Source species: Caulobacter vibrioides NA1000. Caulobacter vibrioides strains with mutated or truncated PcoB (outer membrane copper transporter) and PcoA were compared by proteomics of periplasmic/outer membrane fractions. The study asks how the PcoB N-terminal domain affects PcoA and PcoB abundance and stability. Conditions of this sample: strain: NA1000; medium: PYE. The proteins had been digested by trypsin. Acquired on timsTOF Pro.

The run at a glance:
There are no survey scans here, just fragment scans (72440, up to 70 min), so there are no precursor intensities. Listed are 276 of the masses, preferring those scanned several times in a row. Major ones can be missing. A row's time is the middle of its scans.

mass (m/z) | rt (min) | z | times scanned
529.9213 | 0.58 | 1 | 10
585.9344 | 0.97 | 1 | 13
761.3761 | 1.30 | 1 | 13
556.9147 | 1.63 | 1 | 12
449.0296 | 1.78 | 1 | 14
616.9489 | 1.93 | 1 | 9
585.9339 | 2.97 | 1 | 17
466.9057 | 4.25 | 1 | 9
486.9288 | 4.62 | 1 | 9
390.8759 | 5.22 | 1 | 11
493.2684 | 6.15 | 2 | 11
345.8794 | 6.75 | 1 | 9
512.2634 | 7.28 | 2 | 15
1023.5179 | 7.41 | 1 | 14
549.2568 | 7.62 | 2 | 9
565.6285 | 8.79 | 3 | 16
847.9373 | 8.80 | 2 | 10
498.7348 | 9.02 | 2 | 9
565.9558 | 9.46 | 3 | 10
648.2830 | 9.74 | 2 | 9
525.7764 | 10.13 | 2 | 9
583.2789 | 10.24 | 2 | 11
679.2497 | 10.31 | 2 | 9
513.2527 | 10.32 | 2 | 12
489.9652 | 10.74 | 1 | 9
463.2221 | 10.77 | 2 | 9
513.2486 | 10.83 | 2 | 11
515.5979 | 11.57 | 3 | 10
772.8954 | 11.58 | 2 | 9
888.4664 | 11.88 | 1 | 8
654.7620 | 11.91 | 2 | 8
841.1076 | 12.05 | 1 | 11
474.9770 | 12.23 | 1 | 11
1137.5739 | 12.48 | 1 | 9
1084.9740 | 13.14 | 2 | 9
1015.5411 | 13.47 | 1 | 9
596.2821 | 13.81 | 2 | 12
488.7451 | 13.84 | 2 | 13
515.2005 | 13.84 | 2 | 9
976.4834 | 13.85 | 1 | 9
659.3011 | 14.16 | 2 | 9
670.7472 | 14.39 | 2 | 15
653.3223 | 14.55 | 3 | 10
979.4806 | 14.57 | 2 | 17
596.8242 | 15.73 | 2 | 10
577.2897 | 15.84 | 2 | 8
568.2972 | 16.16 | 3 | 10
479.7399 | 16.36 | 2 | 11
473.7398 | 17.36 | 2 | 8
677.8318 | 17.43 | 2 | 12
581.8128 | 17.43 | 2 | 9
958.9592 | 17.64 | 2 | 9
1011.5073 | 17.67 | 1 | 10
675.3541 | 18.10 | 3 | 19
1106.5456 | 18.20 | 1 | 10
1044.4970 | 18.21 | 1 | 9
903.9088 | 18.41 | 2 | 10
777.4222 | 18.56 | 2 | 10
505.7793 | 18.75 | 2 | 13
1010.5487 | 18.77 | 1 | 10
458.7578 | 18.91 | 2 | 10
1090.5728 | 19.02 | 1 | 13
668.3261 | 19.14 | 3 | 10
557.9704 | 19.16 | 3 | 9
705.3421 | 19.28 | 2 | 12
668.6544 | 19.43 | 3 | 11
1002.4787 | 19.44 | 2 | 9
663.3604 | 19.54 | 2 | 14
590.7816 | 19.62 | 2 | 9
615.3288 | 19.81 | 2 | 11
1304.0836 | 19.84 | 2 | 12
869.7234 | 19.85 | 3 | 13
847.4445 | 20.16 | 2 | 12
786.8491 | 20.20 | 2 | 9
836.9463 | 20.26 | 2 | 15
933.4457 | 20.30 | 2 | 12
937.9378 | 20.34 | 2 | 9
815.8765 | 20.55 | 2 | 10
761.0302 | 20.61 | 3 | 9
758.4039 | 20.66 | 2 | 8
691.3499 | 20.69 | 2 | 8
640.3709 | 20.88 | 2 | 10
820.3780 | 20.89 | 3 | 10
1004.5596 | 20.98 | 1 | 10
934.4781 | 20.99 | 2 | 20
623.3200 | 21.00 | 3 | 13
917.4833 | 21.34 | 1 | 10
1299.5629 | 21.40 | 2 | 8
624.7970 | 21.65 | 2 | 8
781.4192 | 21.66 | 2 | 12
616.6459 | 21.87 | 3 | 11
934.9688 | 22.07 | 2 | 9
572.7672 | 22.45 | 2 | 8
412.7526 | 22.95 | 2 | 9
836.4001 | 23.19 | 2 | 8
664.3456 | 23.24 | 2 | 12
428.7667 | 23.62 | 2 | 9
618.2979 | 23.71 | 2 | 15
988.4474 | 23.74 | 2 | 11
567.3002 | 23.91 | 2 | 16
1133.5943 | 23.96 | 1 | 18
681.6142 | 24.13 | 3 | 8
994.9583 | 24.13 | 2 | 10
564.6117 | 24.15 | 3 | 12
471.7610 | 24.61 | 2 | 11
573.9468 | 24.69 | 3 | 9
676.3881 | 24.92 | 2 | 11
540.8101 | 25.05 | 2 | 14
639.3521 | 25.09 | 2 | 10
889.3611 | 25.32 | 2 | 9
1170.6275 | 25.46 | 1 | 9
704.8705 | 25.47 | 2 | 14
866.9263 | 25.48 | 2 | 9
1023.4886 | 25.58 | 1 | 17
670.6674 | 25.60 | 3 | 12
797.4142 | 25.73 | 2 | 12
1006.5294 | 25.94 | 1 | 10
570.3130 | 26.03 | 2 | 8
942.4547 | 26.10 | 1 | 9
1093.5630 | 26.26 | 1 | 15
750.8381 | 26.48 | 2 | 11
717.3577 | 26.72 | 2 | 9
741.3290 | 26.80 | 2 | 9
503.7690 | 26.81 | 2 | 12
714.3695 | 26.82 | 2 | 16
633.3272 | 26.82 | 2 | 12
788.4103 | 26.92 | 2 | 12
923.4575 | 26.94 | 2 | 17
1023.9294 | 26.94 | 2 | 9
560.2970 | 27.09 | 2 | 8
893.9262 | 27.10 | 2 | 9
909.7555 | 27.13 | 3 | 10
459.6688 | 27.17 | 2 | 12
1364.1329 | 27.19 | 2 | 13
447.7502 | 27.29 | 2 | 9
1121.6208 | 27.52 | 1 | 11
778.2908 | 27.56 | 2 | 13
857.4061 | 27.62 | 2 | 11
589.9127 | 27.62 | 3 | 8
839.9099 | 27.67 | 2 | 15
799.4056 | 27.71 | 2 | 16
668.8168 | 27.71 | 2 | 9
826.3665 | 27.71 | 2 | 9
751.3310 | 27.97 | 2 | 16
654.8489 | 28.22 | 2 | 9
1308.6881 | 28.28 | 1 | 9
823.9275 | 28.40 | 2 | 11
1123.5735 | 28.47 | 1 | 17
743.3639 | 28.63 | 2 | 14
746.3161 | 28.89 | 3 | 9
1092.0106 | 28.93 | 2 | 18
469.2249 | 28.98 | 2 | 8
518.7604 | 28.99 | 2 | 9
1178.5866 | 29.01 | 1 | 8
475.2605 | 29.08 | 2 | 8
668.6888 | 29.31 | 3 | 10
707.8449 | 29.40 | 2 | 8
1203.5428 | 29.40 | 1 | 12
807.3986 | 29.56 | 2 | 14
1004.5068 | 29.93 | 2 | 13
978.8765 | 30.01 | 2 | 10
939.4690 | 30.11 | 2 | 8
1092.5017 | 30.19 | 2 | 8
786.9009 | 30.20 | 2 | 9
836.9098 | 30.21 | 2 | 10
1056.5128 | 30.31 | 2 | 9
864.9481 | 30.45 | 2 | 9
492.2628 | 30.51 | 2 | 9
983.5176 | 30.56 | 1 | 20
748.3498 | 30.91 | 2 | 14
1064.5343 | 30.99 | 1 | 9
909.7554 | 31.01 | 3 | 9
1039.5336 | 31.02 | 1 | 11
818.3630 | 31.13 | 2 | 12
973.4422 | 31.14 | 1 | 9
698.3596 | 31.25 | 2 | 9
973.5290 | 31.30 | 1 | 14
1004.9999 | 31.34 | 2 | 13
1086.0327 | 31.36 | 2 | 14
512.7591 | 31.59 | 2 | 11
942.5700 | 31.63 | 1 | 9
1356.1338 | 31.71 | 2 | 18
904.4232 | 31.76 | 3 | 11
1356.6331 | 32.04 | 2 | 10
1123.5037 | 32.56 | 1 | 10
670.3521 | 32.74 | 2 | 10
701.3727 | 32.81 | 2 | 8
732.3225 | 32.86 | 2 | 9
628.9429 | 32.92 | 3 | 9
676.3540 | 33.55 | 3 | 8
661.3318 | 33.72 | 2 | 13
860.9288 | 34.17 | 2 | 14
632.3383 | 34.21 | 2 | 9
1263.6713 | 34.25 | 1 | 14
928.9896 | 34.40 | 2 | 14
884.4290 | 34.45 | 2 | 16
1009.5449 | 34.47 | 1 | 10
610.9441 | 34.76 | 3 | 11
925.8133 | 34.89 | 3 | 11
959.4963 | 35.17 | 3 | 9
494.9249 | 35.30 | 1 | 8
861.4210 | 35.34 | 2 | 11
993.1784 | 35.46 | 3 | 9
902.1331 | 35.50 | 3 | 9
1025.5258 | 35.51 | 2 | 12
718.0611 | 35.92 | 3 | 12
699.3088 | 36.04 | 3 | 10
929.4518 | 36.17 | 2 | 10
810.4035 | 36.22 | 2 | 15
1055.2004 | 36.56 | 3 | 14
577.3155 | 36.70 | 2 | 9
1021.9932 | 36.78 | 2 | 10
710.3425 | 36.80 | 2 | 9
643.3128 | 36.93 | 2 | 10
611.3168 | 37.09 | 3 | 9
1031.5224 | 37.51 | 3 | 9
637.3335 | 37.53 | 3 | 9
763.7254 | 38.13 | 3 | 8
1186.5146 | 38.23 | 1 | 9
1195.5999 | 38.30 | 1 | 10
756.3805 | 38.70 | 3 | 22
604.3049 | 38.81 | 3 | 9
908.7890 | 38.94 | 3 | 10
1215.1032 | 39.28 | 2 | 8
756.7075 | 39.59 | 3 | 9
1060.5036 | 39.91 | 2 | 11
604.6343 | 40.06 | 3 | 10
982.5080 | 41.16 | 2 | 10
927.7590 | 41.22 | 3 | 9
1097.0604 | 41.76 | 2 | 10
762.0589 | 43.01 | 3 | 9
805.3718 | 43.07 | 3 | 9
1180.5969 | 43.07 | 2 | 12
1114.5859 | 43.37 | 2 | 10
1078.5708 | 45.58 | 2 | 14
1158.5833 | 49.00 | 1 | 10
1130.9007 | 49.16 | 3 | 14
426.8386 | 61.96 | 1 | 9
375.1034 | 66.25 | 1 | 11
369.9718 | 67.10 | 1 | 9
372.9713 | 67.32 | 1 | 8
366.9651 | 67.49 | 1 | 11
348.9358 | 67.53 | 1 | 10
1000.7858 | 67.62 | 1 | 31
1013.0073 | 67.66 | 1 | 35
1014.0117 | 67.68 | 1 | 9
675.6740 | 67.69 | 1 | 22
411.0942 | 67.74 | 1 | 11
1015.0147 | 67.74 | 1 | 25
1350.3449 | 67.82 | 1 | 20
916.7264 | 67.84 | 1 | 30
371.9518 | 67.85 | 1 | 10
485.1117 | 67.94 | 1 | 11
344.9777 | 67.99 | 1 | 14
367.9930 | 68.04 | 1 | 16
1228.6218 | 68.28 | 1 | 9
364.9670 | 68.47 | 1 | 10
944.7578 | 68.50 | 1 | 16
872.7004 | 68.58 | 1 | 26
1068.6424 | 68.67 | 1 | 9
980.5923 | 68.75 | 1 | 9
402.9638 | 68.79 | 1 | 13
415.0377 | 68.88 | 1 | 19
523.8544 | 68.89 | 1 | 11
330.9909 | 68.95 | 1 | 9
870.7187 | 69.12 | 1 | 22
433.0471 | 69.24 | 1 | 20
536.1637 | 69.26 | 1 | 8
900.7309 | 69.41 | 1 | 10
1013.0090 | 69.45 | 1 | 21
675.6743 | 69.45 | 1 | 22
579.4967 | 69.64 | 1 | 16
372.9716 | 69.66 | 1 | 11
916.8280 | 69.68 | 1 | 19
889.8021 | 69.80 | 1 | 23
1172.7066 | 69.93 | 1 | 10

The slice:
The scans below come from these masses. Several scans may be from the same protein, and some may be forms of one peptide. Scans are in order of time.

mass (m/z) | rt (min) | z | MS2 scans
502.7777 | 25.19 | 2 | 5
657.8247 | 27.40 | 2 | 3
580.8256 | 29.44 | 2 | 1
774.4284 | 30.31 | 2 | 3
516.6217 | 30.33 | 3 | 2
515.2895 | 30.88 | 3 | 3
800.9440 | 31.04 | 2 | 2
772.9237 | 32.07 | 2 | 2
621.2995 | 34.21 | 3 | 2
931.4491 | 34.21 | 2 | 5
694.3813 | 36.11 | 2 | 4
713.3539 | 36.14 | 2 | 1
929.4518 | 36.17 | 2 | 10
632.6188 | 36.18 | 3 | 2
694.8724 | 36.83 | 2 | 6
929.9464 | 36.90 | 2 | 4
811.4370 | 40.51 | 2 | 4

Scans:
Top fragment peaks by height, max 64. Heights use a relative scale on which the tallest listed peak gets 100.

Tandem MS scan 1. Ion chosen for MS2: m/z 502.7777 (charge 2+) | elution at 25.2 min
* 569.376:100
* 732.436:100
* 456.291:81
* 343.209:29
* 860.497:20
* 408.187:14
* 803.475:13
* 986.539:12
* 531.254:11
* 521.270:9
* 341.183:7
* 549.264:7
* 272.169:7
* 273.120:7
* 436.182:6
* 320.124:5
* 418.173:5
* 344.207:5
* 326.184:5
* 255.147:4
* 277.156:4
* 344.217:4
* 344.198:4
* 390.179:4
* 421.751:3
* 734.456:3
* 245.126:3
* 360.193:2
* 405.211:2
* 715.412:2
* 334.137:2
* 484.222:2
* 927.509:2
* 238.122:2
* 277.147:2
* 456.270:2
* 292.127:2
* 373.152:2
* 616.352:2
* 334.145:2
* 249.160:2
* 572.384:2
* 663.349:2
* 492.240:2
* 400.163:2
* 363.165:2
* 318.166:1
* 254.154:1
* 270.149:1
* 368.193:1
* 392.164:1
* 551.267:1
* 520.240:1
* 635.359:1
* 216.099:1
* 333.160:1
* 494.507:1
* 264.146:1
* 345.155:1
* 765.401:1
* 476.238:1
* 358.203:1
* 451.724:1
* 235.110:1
Assigned peaks: y2 +PR 272.17 | y3 +A 343.21 | y4 +I 456.29 | y5 +L 569.38 | y6 +Y 732.44 | y7 +A 803.48 | y8 +G 860.50 | b4 273.12 | b5 +Y 436.18 | b6 +L 549.26 | y2-NH3 255.15 | y3-NH3 326.18 | y6-NH3 715.41 | b5-H2O 418.17 | b6-H2O 531.25 | a4 245.13 | a5 408.19 | a6 521.27 | internal SGA 216.10 | internal YL-CO 249.16 | internal YL 277.16 | internal GAY 292.13 | internal GAYL 405.21
Hits:
* GSGAYLIAPR | firm
From: TonB-dependent receptor (CCNA_01859, A0A0H3C8C8)

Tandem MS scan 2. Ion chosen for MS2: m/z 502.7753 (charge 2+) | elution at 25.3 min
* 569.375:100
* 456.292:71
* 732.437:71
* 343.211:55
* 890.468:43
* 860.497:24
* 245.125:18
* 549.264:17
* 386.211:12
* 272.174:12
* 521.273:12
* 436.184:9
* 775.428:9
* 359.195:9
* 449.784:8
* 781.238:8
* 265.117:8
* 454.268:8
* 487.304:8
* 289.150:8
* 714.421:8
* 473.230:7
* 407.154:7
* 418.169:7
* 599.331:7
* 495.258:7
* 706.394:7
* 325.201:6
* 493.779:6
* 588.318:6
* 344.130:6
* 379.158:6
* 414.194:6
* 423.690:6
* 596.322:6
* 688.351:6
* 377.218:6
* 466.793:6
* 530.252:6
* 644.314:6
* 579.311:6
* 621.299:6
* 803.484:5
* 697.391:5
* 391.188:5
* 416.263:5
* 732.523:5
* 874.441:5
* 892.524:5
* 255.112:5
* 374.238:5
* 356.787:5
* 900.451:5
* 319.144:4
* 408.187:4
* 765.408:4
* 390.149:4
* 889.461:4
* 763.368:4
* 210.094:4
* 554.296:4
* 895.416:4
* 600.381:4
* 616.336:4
Same precursor as scan 1 and at about the same time. Shared peaks include that scan's b6, y2, y3, y4, y5, y6, y7 and y8.
Assigned peaks: y2 +PR 272.17 | y3 +A 343.21 | y4 +I 456.29 | y5 +L 569.38 | y6 +Y 732.44 | y7 +A 803.48 | y8 +G 860.50 | b5 436.18 | b6 +L 549.26 | b4-H2O 255.11 | b5-H2O 418.17 | a5 408.19 | a6 521.27 | precursor-H2O²⁺ 493.78 | internal SGAY 379.16
Hits:
* GSGAYLIAPR | firm
From: TonB-dependent receptor (CCNA_01859, A0A0H3C8C8)

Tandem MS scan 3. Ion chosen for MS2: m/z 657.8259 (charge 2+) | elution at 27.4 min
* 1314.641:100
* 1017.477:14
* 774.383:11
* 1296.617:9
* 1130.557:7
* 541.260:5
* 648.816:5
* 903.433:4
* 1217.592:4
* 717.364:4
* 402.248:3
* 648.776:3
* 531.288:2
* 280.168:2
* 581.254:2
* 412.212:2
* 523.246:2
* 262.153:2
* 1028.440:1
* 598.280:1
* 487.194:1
Assigned peaks: y4 402.25 | y5 +E 531.29 | y6 +W 717.36 | y7 +G 774.38 | y8 +E 903.43 | y9 +N 1017.48 | y10 +I 1130.56 | y11 +S 1217.59 | b4 412.21 | b5 +E 541.26 | b6 +G 598.28 | b3-H2O 280.17 | b5-H2O 523.25 | b6-NH3 581.25 | precursor-H2O²⁺ 648.82 | precursor 1314.64 | internal NEGW 487.19
Hits:
* PSINEGWEAGVR | firm
From: TonB-dependent receptor (CCNA_01859, A0A0H3C8C8)

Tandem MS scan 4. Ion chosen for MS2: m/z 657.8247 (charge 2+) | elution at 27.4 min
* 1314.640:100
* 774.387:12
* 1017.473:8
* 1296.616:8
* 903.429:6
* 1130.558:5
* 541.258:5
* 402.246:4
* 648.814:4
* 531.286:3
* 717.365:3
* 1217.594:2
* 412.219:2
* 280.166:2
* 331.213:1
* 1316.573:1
Same precursor as scan 3 and at about the same time. The peaks in common include that scan's y4, y5, y6, y7, y8, y9, y10 and y11.
Assigned peaks: y3 +GVR 331.21 | y4 +A 402.25 | y5 +E 531.29 | y6 +W 717.37 | y7 +G 774.39 | y8 +E 903.43 | y9 +N 1017.47 | y10 +I 1130.56 | y11 +S 1217.59 | b4 412.22 | b5 +E 541.26 | b3-H2O 280.17 | precursor-H2O²⁺ 648.81 | precursor 1314.64
Hits:
* PSINEGWEAGVR | firm
From: TonB-dependent receptor (CCNA_01859, A0A0H3C8C8)

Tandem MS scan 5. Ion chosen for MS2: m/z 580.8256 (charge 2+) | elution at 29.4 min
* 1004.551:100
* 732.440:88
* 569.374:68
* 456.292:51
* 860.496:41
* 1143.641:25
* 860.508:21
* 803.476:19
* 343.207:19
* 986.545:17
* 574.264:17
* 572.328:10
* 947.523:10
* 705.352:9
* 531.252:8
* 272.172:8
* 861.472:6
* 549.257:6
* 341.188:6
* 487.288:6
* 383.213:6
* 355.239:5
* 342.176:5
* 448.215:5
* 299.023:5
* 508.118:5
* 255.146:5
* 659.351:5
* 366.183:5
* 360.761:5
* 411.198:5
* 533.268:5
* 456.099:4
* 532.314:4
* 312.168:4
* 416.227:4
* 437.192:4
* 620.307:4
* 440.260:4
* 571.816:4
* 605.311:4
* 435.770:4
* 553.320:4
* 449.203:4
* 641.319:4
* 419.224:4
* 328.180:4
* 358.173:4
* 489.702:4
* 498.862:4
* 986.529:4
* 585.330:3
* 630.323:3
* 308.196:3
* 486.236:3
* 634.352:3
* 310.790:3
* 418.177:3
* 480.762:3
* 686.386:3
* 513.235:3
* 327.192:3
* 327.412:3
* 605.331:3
Compared with scan 1, this peptide measures about 156.10 Da heavier. Shared peaks include that scan's y2, y3, y4, y5, y6, y7 and y8. Shifted by that mass: scan 1's b6 to 705.35 (b8 here).
Assigned peaks: y2 +PR 272.17 | y3 +A 343.21 | y4 +I 456.29 | y5 +L 569.37 | y6 +Y 732.44 | y7 +A 803.48 | y8 +G 860.50 | y9 +S 947.52 | y10 +G 1004.55 | b5 358.17 | b8 +AYL 705.35 | b11 +IAP 986.53 | y2-NH3 255.15 | y10-H2O 986.55 | b6-H2O 411.20 | b7-H2O 574.26 | precursor-H2O²⁺ 571.82
Hits:
* GVGSGAYLIAPR | firm
From: TonB-dependent receptor (CCNA_01859, A0A0H3C8C8)

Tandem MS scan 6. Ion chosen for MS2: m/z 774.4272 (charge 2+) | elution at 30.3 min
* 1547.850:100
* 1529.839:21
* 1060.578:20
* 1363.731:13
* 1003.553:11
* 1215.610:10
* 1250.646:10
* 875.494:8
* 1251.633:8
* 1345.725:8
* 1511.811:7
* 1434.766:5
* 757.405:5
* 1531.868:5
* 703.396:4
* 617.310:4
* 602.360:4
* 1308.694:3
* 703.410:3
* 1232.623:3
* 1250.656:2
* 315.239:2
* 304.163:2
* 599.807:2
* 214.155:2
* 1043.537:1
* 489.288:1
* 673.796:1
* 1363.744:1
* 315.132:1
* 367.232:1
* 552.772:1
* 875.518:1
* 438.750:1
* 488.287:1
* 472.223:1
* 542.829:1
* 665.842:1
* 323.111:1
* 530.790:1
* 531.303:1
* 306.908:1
Assigned peaks: y5 602.36 | y6 +T 703.41 | y8 +TA 875.49 | y9 +Q 1003.55 | y10 +G 1060.58 | y10²⁺ 530.79 | y11 +W(kyn) 1250.65 | y12 +I 1363.73 | y13 +A 1434.77 | b4 488.29 | y11-NH3²⁺ 617.31 | y12-H2O 1345.73 | precursor 1547.85
Hits:
* LAIW(kyn)GQTATGELKR | good
From: TonB-dependent receptor (CCNA_01859, A0A0H3C8C8)

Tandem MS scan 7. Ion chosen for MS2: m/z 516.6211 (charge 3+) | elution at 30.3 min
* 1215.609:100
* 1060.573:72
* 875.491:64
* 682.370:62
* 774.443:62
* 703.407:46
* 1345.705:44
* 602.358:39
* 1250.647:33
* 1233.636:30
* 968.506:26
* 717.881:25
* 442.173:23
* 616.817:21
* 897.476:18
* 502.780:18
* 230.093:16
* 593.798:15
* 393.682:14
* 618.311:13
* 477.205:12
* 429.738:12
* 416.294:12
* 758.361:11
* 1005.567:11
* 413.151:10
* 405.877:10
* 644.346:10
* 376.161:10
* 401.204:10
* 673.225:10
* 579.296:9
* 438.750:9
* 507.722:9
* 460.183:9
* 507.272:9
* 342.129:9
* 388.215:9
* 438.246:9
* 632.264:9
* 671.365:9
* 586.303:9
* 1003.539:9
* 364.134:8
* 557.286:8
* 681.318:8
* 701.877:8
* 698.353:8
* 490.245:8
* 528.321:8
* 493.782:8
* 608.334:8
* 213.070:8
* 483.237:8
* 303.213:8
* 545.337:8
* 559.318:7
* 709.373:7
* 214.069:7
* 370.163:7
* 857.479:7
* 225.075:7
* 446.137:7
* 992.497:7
Same neutral mass as scan 6, in a different charge state and at about the same time. Recurring here: scan 6's y5, y6, y8, y10 and y11.
Assigned peaks: y2 +KR 303.21 | y3 +L 416.29 | y4 +E 545.34 | y5 +G 602.36 | y6 +T 703.41 | y7 +A 774.44 | y8 +T 875.49 | y8²⁺ 438.25 | y10 +GQ 1060.57 | y11 +W(kyn) 1250.65 | y12²⁺ +I 682.37 | y13²⁺ +A 717.88 | y4-NH3 528.32 | y8-H2O 857.48 | y8-NH3²⁺ 429.74 | y11-NH3 1233.64 | y11-H2O²⁺ 616.82 | y12-H2O 1345.71 | y13-NH3²⁺ 709.37 | internal W(kyn)GQ 376.16 | internal TGEL 401.20 | internal W(kyn)GQT 477.21 | y8²⁺ isotope 438.75
Hits:
* LAIW(kyn)GQTATGELKR | good
From: TonB-dependent receptor (CCNA_01859, A0A0H3C8C8)

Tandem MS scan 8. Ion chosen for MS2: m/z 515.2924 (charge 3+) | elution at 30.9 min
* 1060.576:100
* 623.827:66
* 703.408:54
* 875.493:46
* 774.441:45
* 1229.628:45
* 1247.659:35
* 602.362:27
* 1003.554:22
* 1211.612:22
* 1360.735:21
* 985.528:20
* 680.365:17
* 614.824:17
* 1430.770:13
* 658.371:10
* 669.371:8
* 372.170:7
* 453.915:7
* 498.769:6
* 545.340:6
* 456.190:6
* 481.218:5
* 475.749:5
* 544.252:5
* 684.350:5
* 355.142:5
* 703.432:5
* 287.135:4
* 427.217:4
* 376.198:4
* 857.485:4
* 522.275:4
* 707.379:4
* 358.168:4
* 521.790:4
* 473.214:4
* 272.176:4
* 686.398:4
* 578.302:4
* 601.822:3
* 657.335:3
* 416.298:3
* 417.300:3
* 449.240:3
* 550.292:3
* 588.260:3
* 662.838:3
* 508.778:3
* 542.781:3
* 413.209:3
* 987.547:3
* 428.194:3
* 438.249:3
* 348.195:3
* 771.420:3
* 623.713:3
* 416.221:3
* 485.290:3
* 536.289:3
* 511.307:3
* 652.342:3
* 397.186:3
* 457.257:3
Relative to scan 6, this peptide measures about 3.98 Da lighter. The peaks in common include that scan's y5, y6, y8, y9 and y10. Moved by the same mass: that scan's y13 to 1430.77.
Assigned peaks: y3 +LKR 416.30 | y4 +E 545.34 | y5 +G 602.36 | y6 +T 703.41 | y7 +A 774.44 | y8 +T 875.49 | y8²⁺ 438.25 | y9 +Q 1003.55 | y10 +G 1060.58 | y11²⁺ +W 623.83 | y11³⁺ 416.22 | y12²⁺ +I 680.37 | y12³⁺ 453.92 | y13 +A 1430.77 | b6 669.37 | y8-H2O 857.49 | y10-H2O²⁺ 521.79 | y10-NH3²⁺ 522.28 | y11-NH3 1229.63 | y11-H2O²⁺ 614.82 | y13-NH3²⁺ 707.38 | b6-NH3 652.34 | internal GQT 287.14 | internal WGQT 473.21
Hits:
* LAIWGQTATGELKR | firm
From: TonB-dependent receptor (CCNA_01859, A0A0H3C8C8)

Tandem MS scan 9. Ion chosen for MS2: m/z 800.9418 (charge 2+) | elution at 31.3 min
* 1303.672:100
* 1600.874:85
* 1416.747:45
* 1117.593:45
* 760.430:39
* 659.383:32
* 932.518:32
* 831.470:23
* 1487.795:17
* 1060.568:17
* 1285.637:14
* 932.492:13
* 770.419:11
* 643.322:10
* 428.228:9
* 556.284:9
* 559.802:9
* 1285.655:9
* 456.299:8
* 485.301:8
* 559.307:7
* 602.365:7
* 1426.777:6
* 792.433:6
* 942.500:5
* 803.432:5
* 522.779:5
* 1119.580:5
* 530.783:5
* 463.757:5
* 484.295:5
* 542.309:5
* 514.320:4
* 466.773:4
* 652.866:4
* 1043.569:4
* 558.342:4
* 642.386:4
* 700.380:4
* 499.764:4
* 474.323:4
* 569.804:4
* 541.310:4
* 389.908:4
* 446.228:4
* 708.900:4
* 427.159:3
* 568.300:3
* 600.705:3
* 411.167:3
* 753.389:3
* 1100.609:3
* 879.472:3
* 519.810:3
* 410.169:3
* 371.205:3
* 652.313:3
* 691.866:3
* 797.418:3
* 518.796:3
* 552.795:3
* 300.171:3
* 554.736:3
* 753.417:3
Relative to scan 8, this peptide measures about 57.01 Da heavier. Shifted by that mass: scan 8's y4 to 602.37, y5 to 659.38, y6 to 760.43, y7 to 831.47, y8 to 932.52.
Assigned peaks: y4 602.37 | y5 +G 659.38 | y6 +T 760.43 | y7 +A 831.47 | y8 +T 932.52 | y9 +Q 1060.57 | y9²⁺ 530.78 | y10 +G 1117.59 | y10²⁺ 559.31 | y11 +W 1303.67 | y12 +I 1416.75 | y13 +A 1487.80 | b4 484.30 | b5 +G 541.31 | b7 +QT 770.42 | b9 +AT 942.50 | b13 1426.78 | y3-NH3 456.30 | y9-NH3 1043.57 | y11-H2O 1285.66 | y12-NH3²⁺ 700.38 | b7-NH3 753.39 | precursor-NH3²⁺ 792.43 | precursor 1600.87 | internal IW 300.17 | internal AIW 371.21 | internal AIWG 428.23
Hits:
* LAIWGQTATGELK(cam)R | fair
From: TonB-dependent receptor (CCNA_01859, A0A0H3C8C8), if the peptide is right

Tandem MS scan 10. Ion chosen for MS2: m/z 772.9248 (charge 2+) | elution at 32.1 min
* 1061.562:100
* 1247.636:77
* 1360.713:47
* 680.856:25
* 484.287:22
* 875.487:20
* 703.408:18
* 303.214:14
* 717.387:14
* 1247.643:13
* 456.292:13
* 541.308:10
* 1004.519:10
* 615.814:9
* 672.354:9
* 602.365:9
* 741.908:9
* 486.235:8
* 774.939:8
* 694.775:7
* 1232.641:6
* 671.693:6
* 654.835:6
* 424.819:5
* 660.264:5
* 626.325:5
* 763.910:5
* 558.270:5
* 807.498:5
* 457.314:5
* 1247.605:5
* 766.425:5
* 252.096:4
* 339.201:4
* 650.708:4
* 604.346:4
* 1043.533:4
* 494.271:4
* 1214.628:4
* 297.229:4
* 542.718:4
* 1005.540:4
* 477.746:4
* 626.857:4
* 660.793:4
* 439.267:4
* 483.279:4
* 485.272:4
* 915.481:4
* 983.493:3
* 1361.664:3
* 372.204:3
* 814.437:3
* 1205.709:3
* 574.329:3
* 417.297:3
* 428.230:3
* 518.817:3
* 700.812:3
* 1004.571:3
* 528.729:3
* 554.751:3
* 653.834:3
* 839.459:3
Compared with scan 8, this peptide measures about 0.98 Da heavier. Shared peaks include that scan's y5, y6 and y8. Moved by the same mass, divided by the ion's charge: scan 8's y9 to 1004.52, y10 to 1061.56, y12²⁺ to 680.86.
Assigned peaks: y2 +KR 303.21 | y5 +GEL 602.37 | y6 +T 703.41 | y8 +TA 875.49 | y9 +Q(deam) 1004.52 | y10 +G 1061.56 | y11 +W 1247.64 | y12 +I 1360.71 | y12²⁺ 680.86 | b4 484.29 | b5 +G 541.31 | y10-H2O 1043.53 | y11-NH3²⁺ 615.81 | y12-NH3²⁺ 672.35 | b10-NH3 983.49 | a4 456.29 | precursor-H2O²⁺ 763.91 | internal AIWG 428.23 | internal IWGQ(deam) 486.24
Hits:
* LAIWGQ(deam)TATGELKR | firm
From: TonB-dependent receptor (CCNA_01859, A0A0H3C8C8)

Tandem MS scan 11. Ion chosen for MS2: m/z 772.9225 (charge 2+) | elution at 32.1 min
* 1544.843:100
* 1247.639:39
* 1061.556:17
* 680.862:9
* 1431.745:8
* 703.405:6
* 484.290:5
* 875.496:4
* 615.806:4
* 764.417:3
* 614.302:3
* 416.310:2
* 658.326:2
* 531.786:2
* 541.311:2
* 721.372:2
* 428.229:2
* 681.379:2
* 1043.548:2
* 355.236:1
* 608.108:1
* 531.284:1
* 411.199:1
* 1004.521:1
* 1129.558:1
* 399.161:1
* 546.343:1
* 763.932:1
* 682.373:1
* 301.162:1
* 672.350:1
The same precursor as scan 10 and at about the same time. Shared peaks include scan 10's b4, b5, y6, y8, y9, y10, y11 and y12²⁺.
Assigned peaks: y6 703.41 | y8 +TA 875.50 | y9 +Q(deam) 1004.52 | y10 +G 1061.56 | y10²⁺ 531.28 | y11 +W 1247.64 | y12²⁺ +I 680.86 | y13 +A 1431.75 | b4 484.29 | b5 +G 541.31 | b11 1129.56 | y10-H2O 1043.55 | y11-NH3²⁺ 615.81 | y12-NH3²⁺ 672.35 | precursor-H2O²⁺ 763.93 | precursor-NH3²⁺ 764.42 | precursor 1544.84 | internal AIWG 428.23
Hits:
* LAIWGQ(deam)TATGELKR | firm
From: TonB-dependent receptor (CCNA_01859, A0A0H3C8C8)

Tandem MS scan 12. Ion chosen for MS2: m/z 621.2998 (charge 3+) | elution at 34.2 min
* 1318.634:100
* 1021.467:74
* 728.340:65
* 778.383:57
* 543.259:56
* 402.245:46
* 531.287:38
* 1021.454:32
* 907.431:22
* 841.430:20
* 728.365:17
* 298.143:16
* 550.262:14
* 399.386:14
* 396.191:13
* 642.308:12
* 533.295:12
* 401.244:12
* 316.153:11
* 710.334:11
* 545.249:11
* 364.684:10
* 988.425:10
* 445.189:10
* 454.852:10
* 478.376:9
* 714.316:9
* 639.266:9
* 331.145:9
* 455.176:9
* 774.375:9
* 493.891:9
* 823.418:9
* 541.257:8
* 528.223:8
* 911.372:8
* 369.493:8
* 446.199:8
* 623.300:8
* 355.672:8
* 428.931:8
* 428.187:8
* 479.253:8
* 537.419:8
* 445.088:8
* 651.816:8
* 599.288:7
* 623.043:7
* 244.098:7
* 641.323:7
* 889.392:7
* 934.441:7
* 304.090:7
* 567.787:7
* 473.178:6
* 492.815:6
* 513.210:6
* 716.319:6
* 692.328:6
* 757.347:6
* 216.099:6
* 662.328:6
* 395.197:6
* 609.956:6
Assigned peaks: y4 402.25 | y5 +E 531.29 | y7 +GW(kyn) 778.38 | y8 +E 907.43 | y9 +N 1021.47 | y10²⁺ +I 567.79 | y12 +PS 1318.63 | b3 +VTD 316.15 | b6 +LDP 641.32 | b7 +S 728.34 | b8 +I 841.43 | b3-H2O 298.14 | b6-H2O 623.30 | b7-H2O 710.33 | b8-H2O 823.42 | internal TDLD 445.19 | internal PSINE 541.26
Hits:
* VTDLDPSINEGW(kyn)EAGVR | good
From: TonB-dependent receptor (CCNA_01859, A0A0H3C8C8)

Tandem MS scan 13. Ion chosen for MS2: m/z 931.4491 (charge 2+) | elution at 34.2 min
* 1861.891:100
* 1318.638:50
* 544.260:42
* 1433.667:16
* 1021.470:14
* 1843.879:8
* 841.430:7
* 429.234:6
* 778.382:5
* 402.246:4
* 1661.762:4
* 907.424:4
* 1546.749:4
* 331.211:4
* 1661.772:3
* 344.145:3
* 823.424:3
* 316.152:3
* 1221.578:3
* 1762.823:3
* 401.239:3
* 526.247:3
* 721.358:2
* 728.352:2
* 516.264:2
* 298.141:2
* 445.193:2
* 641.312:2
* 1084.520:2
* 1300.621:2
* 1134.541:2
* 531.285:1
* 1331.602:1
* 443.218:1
Same neutral mass as scan 12, in a different charge state and at about the same time. Recurring here: scan 12's b7, b8, y4, y5, y7, y8, y9 and y12.
Assigned peaks: y3 +GVR 331.21 | y4 +A 402.25 | y5 +E 531.29 | y6 +W(kyn) 721.36 | y7 +G 778.38 | y8 +E 907.42 | y9 +N 1021.47 | y10 +I 1134.54 | y11 +S 1221.58 | y12 +P 1318.64 | y13 +D 1433.67 | y14 +L 1546.75 | y15 +D 1661.77 | y16 +T 1762.82 | b3 +VTD 316.15 | b4 +L 429.23 | b5 +D 544.26 | b6 +P 641.31 | b7 +S 728.35 | b8 +I 841.43 | b10 +NE 1084.52 | b12 +GW(kyn) 1331.60 | y12-H2O 1300.62 | b3-H2O 298.14 | b5-H2O 526.25 | b8-H2O 823.42 | a4 401.24 | a5 516.26 | precursor 1861.89 | internal DLD 344.15 | internal TDLD 445.19
Hits:
* VTDLDPSINEGW(kyn)EAGVR | good
From: TonB-dependent receptor (CCNA_01859, A0A0H3C8C8)

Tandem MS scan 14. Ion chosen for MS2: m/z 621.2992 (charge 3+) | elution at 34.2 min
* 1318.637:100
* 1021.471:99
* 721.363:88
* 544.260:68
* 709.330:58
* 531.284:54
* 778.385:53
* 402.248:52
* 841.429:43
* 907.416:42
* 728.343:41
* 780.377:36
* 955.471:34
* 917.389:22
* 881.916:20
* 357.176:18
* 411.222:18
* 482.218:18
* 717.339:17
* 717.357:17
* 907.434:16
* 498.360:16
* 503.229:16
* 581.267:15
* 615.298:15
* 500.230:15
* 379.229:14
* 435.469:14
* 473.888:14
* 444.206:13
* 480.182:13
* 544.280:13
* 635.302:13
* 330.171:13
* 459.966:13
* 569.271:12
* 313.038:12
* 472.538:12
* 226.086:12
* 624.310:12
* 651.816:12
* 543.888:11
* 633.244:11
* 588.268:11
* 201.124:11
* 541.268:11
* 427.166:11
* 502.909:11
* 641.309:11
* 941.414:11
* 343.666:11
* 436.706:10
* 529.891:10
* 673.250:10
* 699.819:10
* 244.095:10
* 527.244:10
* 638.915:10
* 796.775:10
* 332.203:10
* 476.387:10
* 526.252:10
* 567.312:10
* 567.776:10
Same precursor as scan 12 and at about the same time. The peaks in common include scan 12's b8, y4, y5, y7, y8, y9, y10²⁺ and y12.
Assigned peaks: y4 402.25 | y5 +E 531.28 | y6 +W(kyn) 721.36 | y7 +G 778.39 | y8 +E 907.43 | y9 +N 1021.47 | y10²⁺ +I 567.78 | y12 +PS 1318.64 | y13²⁺ +D 717.34 | y16²⁺ +TDL 881.92 | b2 +VT 201.12 | b5 +DLD 544.26 | b6 +P 641.31 | b7 +S 728.34 | b8 +I 841.43 | b9 +N 955.47 | b4-H2O 411.22 | b5-H2O 526.25 | precursor-H2O³⁺ 615.30 | internal NE 244.10 | internal INE 357.18 | internal SINE 444.21
Hits:
* VTDLDPSINEGW(kyn)EAGVR | good
From: TonB-dependent receptor (CCNA_01859, A0A0H3C8C8)

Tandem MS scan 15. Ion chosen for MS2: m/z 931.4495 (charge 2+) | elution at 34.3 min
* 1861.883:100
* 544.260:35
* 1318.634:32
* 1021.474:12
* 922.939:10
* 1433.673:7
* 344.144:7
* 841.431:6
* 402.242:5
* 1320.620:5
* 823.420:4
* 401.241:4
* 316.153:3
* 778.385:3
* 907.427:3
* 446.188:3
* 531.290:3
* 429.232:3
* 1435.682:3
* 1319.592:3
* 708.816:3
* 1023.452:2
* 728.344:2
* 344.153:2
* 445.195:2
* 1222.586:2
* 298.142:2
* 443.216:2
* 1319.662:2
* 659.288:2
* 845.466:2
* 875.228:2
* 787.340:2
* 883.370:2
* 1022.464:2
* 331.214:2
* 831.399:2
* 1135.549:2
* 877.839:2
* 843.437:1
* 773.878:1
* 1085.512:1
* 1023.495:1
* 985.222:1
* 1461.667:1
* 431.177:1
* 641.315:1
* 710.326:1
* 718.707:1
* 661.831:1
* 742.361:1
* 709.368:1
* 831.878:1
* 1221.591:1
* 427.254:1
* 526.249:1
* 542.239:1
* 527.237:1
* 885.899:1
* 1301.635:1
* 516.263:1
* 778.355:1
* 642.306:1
Same precursor as scan 13 and at about the same time. Shared peaks include scan 13's y4, y5, y7, y8, y9, y11, y12 and y13.
Assigned peaks: y3 +GVR 331.21 | y4 +A 402.24 | y5 +E 531.29 | y7 +GW(kyn) 778.39 | y8 +E 907.43 | y9 +N 1021.47 | y11 +SI 1221.59 | y12 +P 1318.63 | y13 +D 1433.67 | y14²⁺ +L 773.88 | y15²⁺ +D 831.40 | b3 +VTD 316.15 | b4 +L 429.23 | b5 +D 544.26 | b6 +P 641.32 | b7 +S 728.34 | b8 +I 841.43 | y12-NH3 1301.64 | y13-NH3²⁺ 708.82 | b3-H2O 298.14 | b5-H2O 526.25 | b7-H2O 710.33 | b8-H2O 823.42 | a4 401.24 | a5 516.26 | precursor-NH3²⁺ 922.94 | precursor 1861.88 | internal DLD 344.14 | internal TDLD 445.20
Hits:
* VTDLDPSINEGW(kyn)EAGVR | good
From: TonB-dependent receptor (CCNA_01859, A0A0H3C8C8)

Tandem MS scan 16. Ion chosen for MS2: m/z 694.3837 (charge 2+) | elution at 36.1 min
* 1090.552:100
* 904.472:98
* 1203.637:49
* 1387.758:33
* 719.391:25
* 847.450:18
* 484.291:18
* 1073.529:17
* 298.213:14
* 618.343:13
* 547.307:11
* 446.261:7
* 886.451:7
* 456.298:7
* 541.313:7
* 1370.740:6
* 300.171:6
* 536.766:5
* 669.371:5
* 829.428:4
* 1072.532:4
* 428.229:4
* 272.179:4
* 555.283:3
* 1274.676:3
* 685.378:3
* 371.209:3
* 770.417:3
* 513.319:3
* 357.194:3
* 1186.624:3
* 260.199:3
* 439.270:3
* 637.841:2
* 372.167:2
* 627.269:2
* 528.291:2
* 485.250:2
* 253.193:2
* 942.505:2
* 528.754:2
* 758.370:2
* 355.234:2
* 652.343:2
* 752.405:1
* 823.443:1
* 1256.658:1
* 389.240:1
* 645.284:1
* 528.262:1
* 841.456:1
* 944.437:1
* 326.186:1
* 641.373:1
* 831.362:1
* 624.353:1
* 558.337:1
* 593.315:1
Compared with scan 8, the neutral mass is about 156.10 Da lighter. The peaks in common include that scan's b6. Moved by the same mass: scan 8's y3 to 260.20 (y2 here), y4 to 389.24 (y3 here), y5 to 446.26 (y4 here), y6 to 547.31 (y5 here), y7 to 618.34 (y6 here).
Assigned peaks: y2 +LK 260.20 | y3 +E 389.24 | y4 +G 446.26 | y5 +T 547.31 | y6 +A 618.34 | y7 +T 719.39 | y8 +Q 847.45 | y9 +G 904.47 | y10 +W 1090.55 | y11 +I 1203.64 | y12 +A 1274.68 | y12²⁺ 637.84 | b3 +LAI 298.21 | b4 +W 484.29 | b5 +G 541.31 | b6 +Q 669.37 | b7 +T 770.42 | b8 +A 841.46 | b9 +T 942.51 | y10-H2O 1072.53 | y10-NH3 1073.53 | y11-NH3 1186.62 | y11-H2O²⁺ 593.32 | y12-H2O 1256.66 | b6-NH3 652.34 | b7-H2O 752.41 | b8-H2O 823.44 | a4 456.30 | a5 513.32 | a6 641.37 | precursor-H2O²⁺ 685.38 | precursor 1387.76 | internal IW 300.17 | internal IWG 357.19 | internal AIW 371.21 | internal WGQ 372.17 | internal AIWG 428.23 | internal IWGQ 485.25
Hits:
* LAIWGQTATGELK | firm
From: TonB-dependent receptor (CCNA_01859, A0A0H3C8C8)

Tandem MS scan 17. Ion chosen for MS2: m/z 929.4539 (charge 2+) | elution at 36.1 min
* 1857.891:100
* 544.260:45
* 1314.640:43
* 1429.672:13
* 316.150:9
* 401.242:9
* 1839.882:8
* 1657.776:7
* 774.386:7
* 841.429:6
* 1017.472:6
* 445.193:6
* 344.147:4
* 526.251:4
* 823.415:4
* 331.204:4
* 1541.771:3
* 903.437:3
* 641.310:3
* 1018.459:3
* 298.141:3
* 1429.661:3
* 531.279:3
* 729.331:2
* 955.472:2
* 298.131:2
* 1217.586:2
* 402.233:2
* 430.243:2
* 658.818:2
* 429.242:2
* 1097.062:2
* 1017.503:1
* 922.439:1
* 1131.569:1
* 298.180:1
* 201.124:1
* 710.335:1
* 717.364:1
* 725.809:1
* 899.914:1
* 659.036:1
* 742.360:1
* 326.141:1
Relative to scan 14, the neutral mass is about 3.98 Da lighter. Shared peaks include scan 14's b2, b5, b6, b8 and b9. Moved by the same mass: that scan's y6 to 717.36, y7 to 774.39, y8 to 903.44, y9 to 1017.47, y12 to 1314.64.
Assigned peaks: y6 717.36 | y7 +G 774.39 | y8 +E 903.44 | y9 +N 1017.47 | y11 +SI 1217.59 | y12 +P 1314.64 | y13 +D 1429.67 | y15 +DL 1657.78 | b2 +VT 201.12 | b3 +D 316.15 | b5 +LD 544.26 | b6 +P 641.31 | b8 +SI 841.43 | b9 +N 955.47 | b3-H2O 298.14 | b5-H2O 526.25 | b7-H2O 710.34 | b8-H2O 823.42 | precursor 1857.89 | internal DLD 344.15 | internal TDLD 445.19
Hits:
* VTDLDPSINEGWEAGVR | firm
From: TonB-dependent receptor (CCNA_01859, A0A0H3C8C8)

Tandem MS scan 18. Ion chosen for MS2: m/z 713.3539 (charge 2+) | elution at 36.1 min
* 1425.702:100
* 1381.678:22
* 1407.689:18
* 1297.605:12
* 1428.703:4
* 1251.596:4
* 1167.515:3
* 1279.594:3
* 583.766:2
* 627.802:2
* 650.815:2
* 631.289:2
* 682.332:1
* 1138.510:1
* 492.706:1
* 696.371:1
Assigned peaks: no assignments
Hits: none found

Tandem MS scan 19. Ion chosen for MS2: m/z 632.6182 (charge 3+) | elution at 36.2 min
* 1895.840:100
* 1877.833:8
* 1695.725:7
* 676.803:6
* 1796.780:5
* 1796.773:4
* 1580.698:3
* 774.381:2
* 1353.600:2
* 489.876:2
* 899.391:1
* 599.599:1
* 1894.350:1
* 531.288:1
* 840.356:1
Assigned peaks: y5 531.29 | y7 +GW 774.38 | y12²⁺ 676.80 | y14 +LD 1580.70 | y15 +D 1695.73 | y16 +T 1796.77 | y16³⁺ 599.60 | precursor 1895.84
Hits:
* VTDLDPSINEGWEAGVR plus a calcium ion in place of two protons (+37.947 Da), site not determined | tentative
From: TonB-dependent receptor (CCNA_01859, A0A0H3C8C8), if the peptide is right

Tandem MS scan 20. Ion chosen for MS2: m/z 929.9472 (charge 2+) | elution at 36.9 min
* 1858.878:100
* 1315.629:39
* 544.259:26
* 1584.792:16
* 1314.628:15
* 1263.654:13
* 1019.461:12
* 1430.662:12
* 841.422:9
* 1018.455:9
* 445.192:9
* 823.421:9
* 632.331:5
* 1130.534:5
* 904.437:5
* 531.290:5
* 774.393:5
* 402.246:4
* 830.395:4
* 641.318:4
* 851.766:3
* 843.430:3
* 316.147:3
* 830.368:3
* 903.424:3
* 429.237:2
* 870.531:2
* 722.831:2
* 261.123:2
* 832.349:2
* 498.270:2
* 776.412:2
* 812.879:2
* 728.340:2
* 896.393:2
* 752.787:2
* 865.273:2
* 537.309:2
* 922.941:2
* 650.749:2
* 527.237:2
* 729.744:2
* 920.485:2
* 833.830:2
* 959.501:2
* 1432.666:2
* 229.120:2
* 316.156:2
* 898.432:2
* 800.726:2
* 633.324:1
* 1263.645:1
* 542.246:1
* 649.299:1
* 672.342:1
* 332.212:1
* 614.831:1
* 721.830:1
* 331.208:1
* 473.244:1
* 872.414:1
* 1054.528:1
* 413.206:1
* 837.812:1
Relative to scan 17, the neutral mass is about 0.99 Da heavier. Recurring here: scan 17's b3, b5, b6, b8, y7 and y8. Shifted by that mass: scan 17's y9 to 1018.46, y12 to 1315.63, y13 to 1430.66.
Assigned peaks: y3 +GVR 331.21 | y4 +A 402.25 | y5 +E 531.29 | y7 +GW 774.39 | y8 +E 903.42 | y9 +N(deam) 1018.46 | y12 +PSI 1315.63 | y13 +D 1430.66 | b3 +VTD 316.15 | b4 +L 429.24 | b5 +D 544.26 | b6 +P 641.32 | b7 +S 728.34 | b8 +I 841.42 | y12-H2O²⁺ 649.30 | b8-H2O 823.42 | precursor 1858.88 | internal LDPS 413.21 | internal TDLD 445.19 | internal PSIN(deam)E 542.25
Hits:
* VTDLDPSIN(deam)EGWEAGVR | firm
From: TonB-dependent receptor (CCNA_01859, A0A0H3C8C8)

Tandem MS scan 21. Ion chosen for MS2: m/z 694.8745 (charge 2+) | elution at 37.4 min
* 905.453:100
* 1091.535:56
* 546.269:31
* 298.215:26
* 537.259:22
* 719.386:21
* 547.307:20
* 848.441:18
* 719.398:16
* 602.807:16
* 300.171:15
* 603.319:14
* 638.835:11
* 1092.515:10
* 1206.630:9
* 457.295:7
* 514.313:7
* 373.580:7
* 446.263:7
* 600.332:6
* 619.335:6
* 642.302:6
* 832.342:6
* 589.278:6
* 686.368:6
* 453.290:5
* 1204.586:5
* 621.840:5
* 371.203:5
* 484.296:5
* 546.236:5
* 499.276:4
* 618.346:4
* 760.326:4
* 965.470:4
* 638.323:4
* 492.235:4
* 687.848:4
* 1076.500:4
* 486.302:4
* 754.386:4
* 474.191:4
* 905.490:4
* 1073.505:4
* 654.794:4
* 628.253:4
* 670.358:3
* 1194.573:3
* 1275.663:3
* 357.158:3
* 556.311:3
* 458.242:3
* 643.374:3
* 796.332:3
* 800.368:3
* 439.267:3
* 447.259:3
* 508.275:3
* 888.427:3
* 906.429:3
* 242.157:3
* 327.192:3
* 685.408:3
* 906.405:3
Against scan 16, this peptide measures about 0.98 Da heavier. Shared peaks include that scan's b3, b4, y4, y5, y6 and y7. Moved by the same mass: that scan's b6 to 670.36, y8 to 848.44, y9 to 905.45, y10 to 1091.54, y12 to 1275.66.
Assigned peaks: y4 446.26 | y5 +T 547.31 | y6 +A 618.35 | y7 +T 719.40 | y8 +Q(deam) 848.44 | y9 +G 905.45 | y10 +W 1091.54 | y10²⁺ 546.27 | y11²⁺ +I 602.81 | y12 +A 1275.66 | y12²⁺ 638.32 | b3 +LAI 298.22 | b4 +W 484.30 | b6 +GQ(deam) 670.36 | y6-H2O 600.33 | y9-NH3 888.43 | y10-H2O²⁺ 537.26 | b7-NH3 754.39 | precursor-NH3²⁺ 686.37 | internal IW 300.17
Hits:
* LAIWGQ(deam)TATGELK | firm
From: TonB-dependent receptor (CCNA_01859, A0A0H3C8C8)

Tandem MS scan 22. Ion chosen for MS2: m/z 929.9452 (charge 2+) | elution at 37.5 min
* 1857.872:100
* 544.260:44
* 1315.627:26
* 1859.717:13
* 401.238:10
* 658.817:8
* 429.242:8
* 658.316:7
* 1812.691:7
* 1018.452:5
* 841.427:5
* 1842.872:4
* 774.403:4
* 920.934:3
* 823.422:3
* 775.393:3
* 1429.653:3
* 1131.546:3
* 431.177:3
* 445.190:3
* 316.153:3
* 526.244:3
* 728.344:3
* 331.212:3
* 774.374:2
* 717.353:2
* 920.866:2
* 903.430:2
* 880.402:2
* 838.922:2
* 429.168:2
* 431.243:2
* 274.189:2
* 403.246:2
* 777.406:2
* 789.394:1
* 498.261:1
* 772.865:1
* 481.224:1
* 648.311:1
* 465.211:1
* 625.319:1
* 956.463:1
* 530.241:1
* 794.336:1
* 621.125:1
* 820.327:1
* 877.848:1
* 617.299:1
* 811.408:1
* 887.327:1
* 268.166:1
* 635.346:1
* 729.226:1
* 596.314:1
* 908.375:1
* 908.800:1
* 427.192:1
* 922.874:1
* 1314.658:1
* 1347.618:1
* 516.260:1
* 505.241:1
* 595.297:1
Same precursor as scan 20. The peaks in common include scan 20's b5, b7, b8, y3, y7, y8, y9 and y12.
Assigned peaks: y2 +VR 274.19 | y3 +G 331.21 | y7 774.40 | y8 +E 903.43 | y9 +N(deam) 1018.45 | y10 +I 1131.55 | y12 +PS 1315.63 | y12²⁺ 658.32 | y16²⁺ 880.40 | b3 +VTD 316.15 | b4 +L 429.24 | b5 +D 544.26 | b7 +PS 728.34 | b8 +I 841.43 | b9 +N(deam) 956.46 | b5-H2O 526.24 | b8-H2O 823.42 | a4 401.24 | precursor-H2O²⁺ 920.93 | internal TDLD 445.19 | y12²⁺ isotope 658.82
Hits:
* VTDLDPSIN(deam)EGWEAGVR | firm
From: TonB-dependent receptor (CCNA_01859, A0A0H3C8C8)

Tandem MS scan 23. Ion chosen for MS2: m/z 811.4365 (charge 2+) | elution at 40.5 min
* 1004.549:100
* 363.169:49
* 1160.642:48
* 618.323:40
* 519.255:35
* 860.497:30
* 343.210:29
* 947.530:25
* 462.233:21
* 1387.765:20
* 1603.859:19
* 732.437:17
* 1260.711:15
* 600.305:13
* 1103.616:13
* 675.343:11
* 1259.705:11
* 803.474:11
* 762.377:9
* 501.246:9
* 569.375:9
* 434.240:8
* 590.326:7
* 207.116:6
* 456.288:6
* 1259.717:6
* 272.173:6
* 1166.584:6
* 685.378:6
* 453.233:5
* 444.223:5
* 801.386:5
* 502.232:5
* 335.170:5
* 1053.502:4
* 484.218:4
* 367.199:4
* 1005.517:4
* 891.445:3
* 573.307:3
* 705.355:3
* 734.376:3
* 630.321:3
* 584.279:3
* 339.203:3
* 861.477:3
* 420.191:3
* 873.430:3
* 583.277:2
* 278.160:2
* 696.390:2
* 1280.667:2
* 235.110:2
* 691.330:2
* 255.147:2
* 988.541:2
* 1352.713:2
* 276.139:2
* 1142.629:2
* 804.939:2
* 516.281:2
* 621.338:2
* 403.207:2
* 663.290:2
Compared with scan 5, the neutral mass is about 461.22 Da heavier. The peaks in common include scan 5's y3, y4, y5, y6, y7, y8, y9 and y10. Shifted by that mass: that scan's b8 to 1166.58 (b12 here).
Assigned peaks: y2 +PR 272.17 | y3 +A 343.21 | y4 +I 456.29 | y5 +L 569.38 | y6 +Y 732.44 | y7 +A 803.47 | y8 +G 860.50 | y9 +S 947.53 | y10 +G 1004.55 | y11 +V 1103.62 | y12 +G 1160.64 | y13 +V 1259.71 | y14 +Q 1387.77 | b2 +SF 235.11 | b3 +Q 363.17 | b4 +V 462.23 | b5 +G 519.26 | b6 +V 618.32 | b7 +G 675.34 | b8 +S 762.38 | b11 +GAY 1053.50 | b12 +L 1166.58 | y2-NH3 255.15 | y12-H2O 1142.63 | y14-H2O²⁺ 685.38 | b4-H2O 444.22 | b5-H2O 501.25 | b5-NH3 502.23 | b6-H2O 600.31 | b9-H2O 801.39 | a3 335.17 | a4 434.24 | a6 590.33 | y13 isotope 1260.71
Hits:
* SFQVGVGSGAYLIAPR | firm
From: TonB-dependent receptor (CCNA_01859, A0A0H3C8C8)

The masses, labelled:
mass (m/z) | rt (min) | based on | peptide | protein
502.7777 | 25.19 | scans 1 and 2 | GSGAYLIAPR | TonB-dependent receptor (A0A0H3C8C8)
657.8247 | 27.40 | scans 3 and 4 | PSINEGWEAGVR | TonB-dependent receptor (A0A0H3C8C8)
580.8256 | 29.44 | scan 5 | GVGSGAYLIAPR | TonB-dependent receptor (A0A0H3C8C8)
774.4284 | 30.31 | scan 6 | LAIW(kyn)GQTATGELKR | TonB-dependent receptor (A0A0H3C8C8)
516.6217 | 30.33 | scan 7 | LAIW(kyn)GQTATGELKR | TonB-dependent receptor (A0A0H3C8C8)
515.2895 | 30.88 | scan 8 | LAIWGQTATGELKR | TonB-dependent receptor (A0A0H3C8C8)
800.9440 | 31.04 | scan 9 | LAIWGQTATGELK(cam)R (uncertain) | TonB-dependent receptor (A0A0H3C8C8), if the peptide is right
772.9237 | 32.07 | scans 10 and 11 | LAIWGQ(deam)TATGELKR | TonB-dependent receptor (A0A0H3C8C8)
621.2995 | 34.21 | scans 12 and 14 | VTDLDPSINEGW(kyn)EAGVR | TonB-dependent receptor (A0A0H3C8C8)
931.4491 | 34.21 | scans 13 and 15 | VTDLDPSINEGW(kyn)EAGVR | TonB-dependent receptor (A0A0H3C8C8)
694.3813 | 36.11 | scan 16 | LAIWGQTATGELK | TonB-dependent receptor (A0A0H3C8C8)
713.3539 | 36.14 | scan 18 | no label | -
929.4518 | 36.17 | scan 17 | VTDLDPSINEGWEAGVR | TonB-dependent receptor (A0A0H3C8C8)
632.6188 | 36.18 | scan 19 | VTDLDPSINEGWEAGVR + a calcium ion in place of two protons (+37.947 Da) (site open) (only a guess) | TonB-dependent receptor (A0A0H3C8C8), if the peptide is right
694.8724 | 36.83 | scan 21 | LAIWGQ(deam)TATGELK | TonB-dependent receptor (A0A0H3C8C8)
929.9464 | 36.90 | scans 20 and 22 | VTDLDPSIN(deam)EGWEAGVR | TonB-dependent receptor (A0A0H3C8C8)
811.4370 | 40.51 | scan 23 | SFQVGVGSGAYLIAPR | TonB-dependent receptor (A0A0H3C8C8)

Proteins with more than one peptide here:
- Scans 1, 2, 3, 4, 5, 6, 7, 8, 10, 11, 12, 13, 14, 15, 16, 17, 20, 21, 22 and 23: 7 peptides of TonB-dependent receptor (CCNA_01859, A0A0H3C8C8). These scans cover residues 458-490 and 501-514 of its 677 residues. Scans 9 and 19 may belong here too.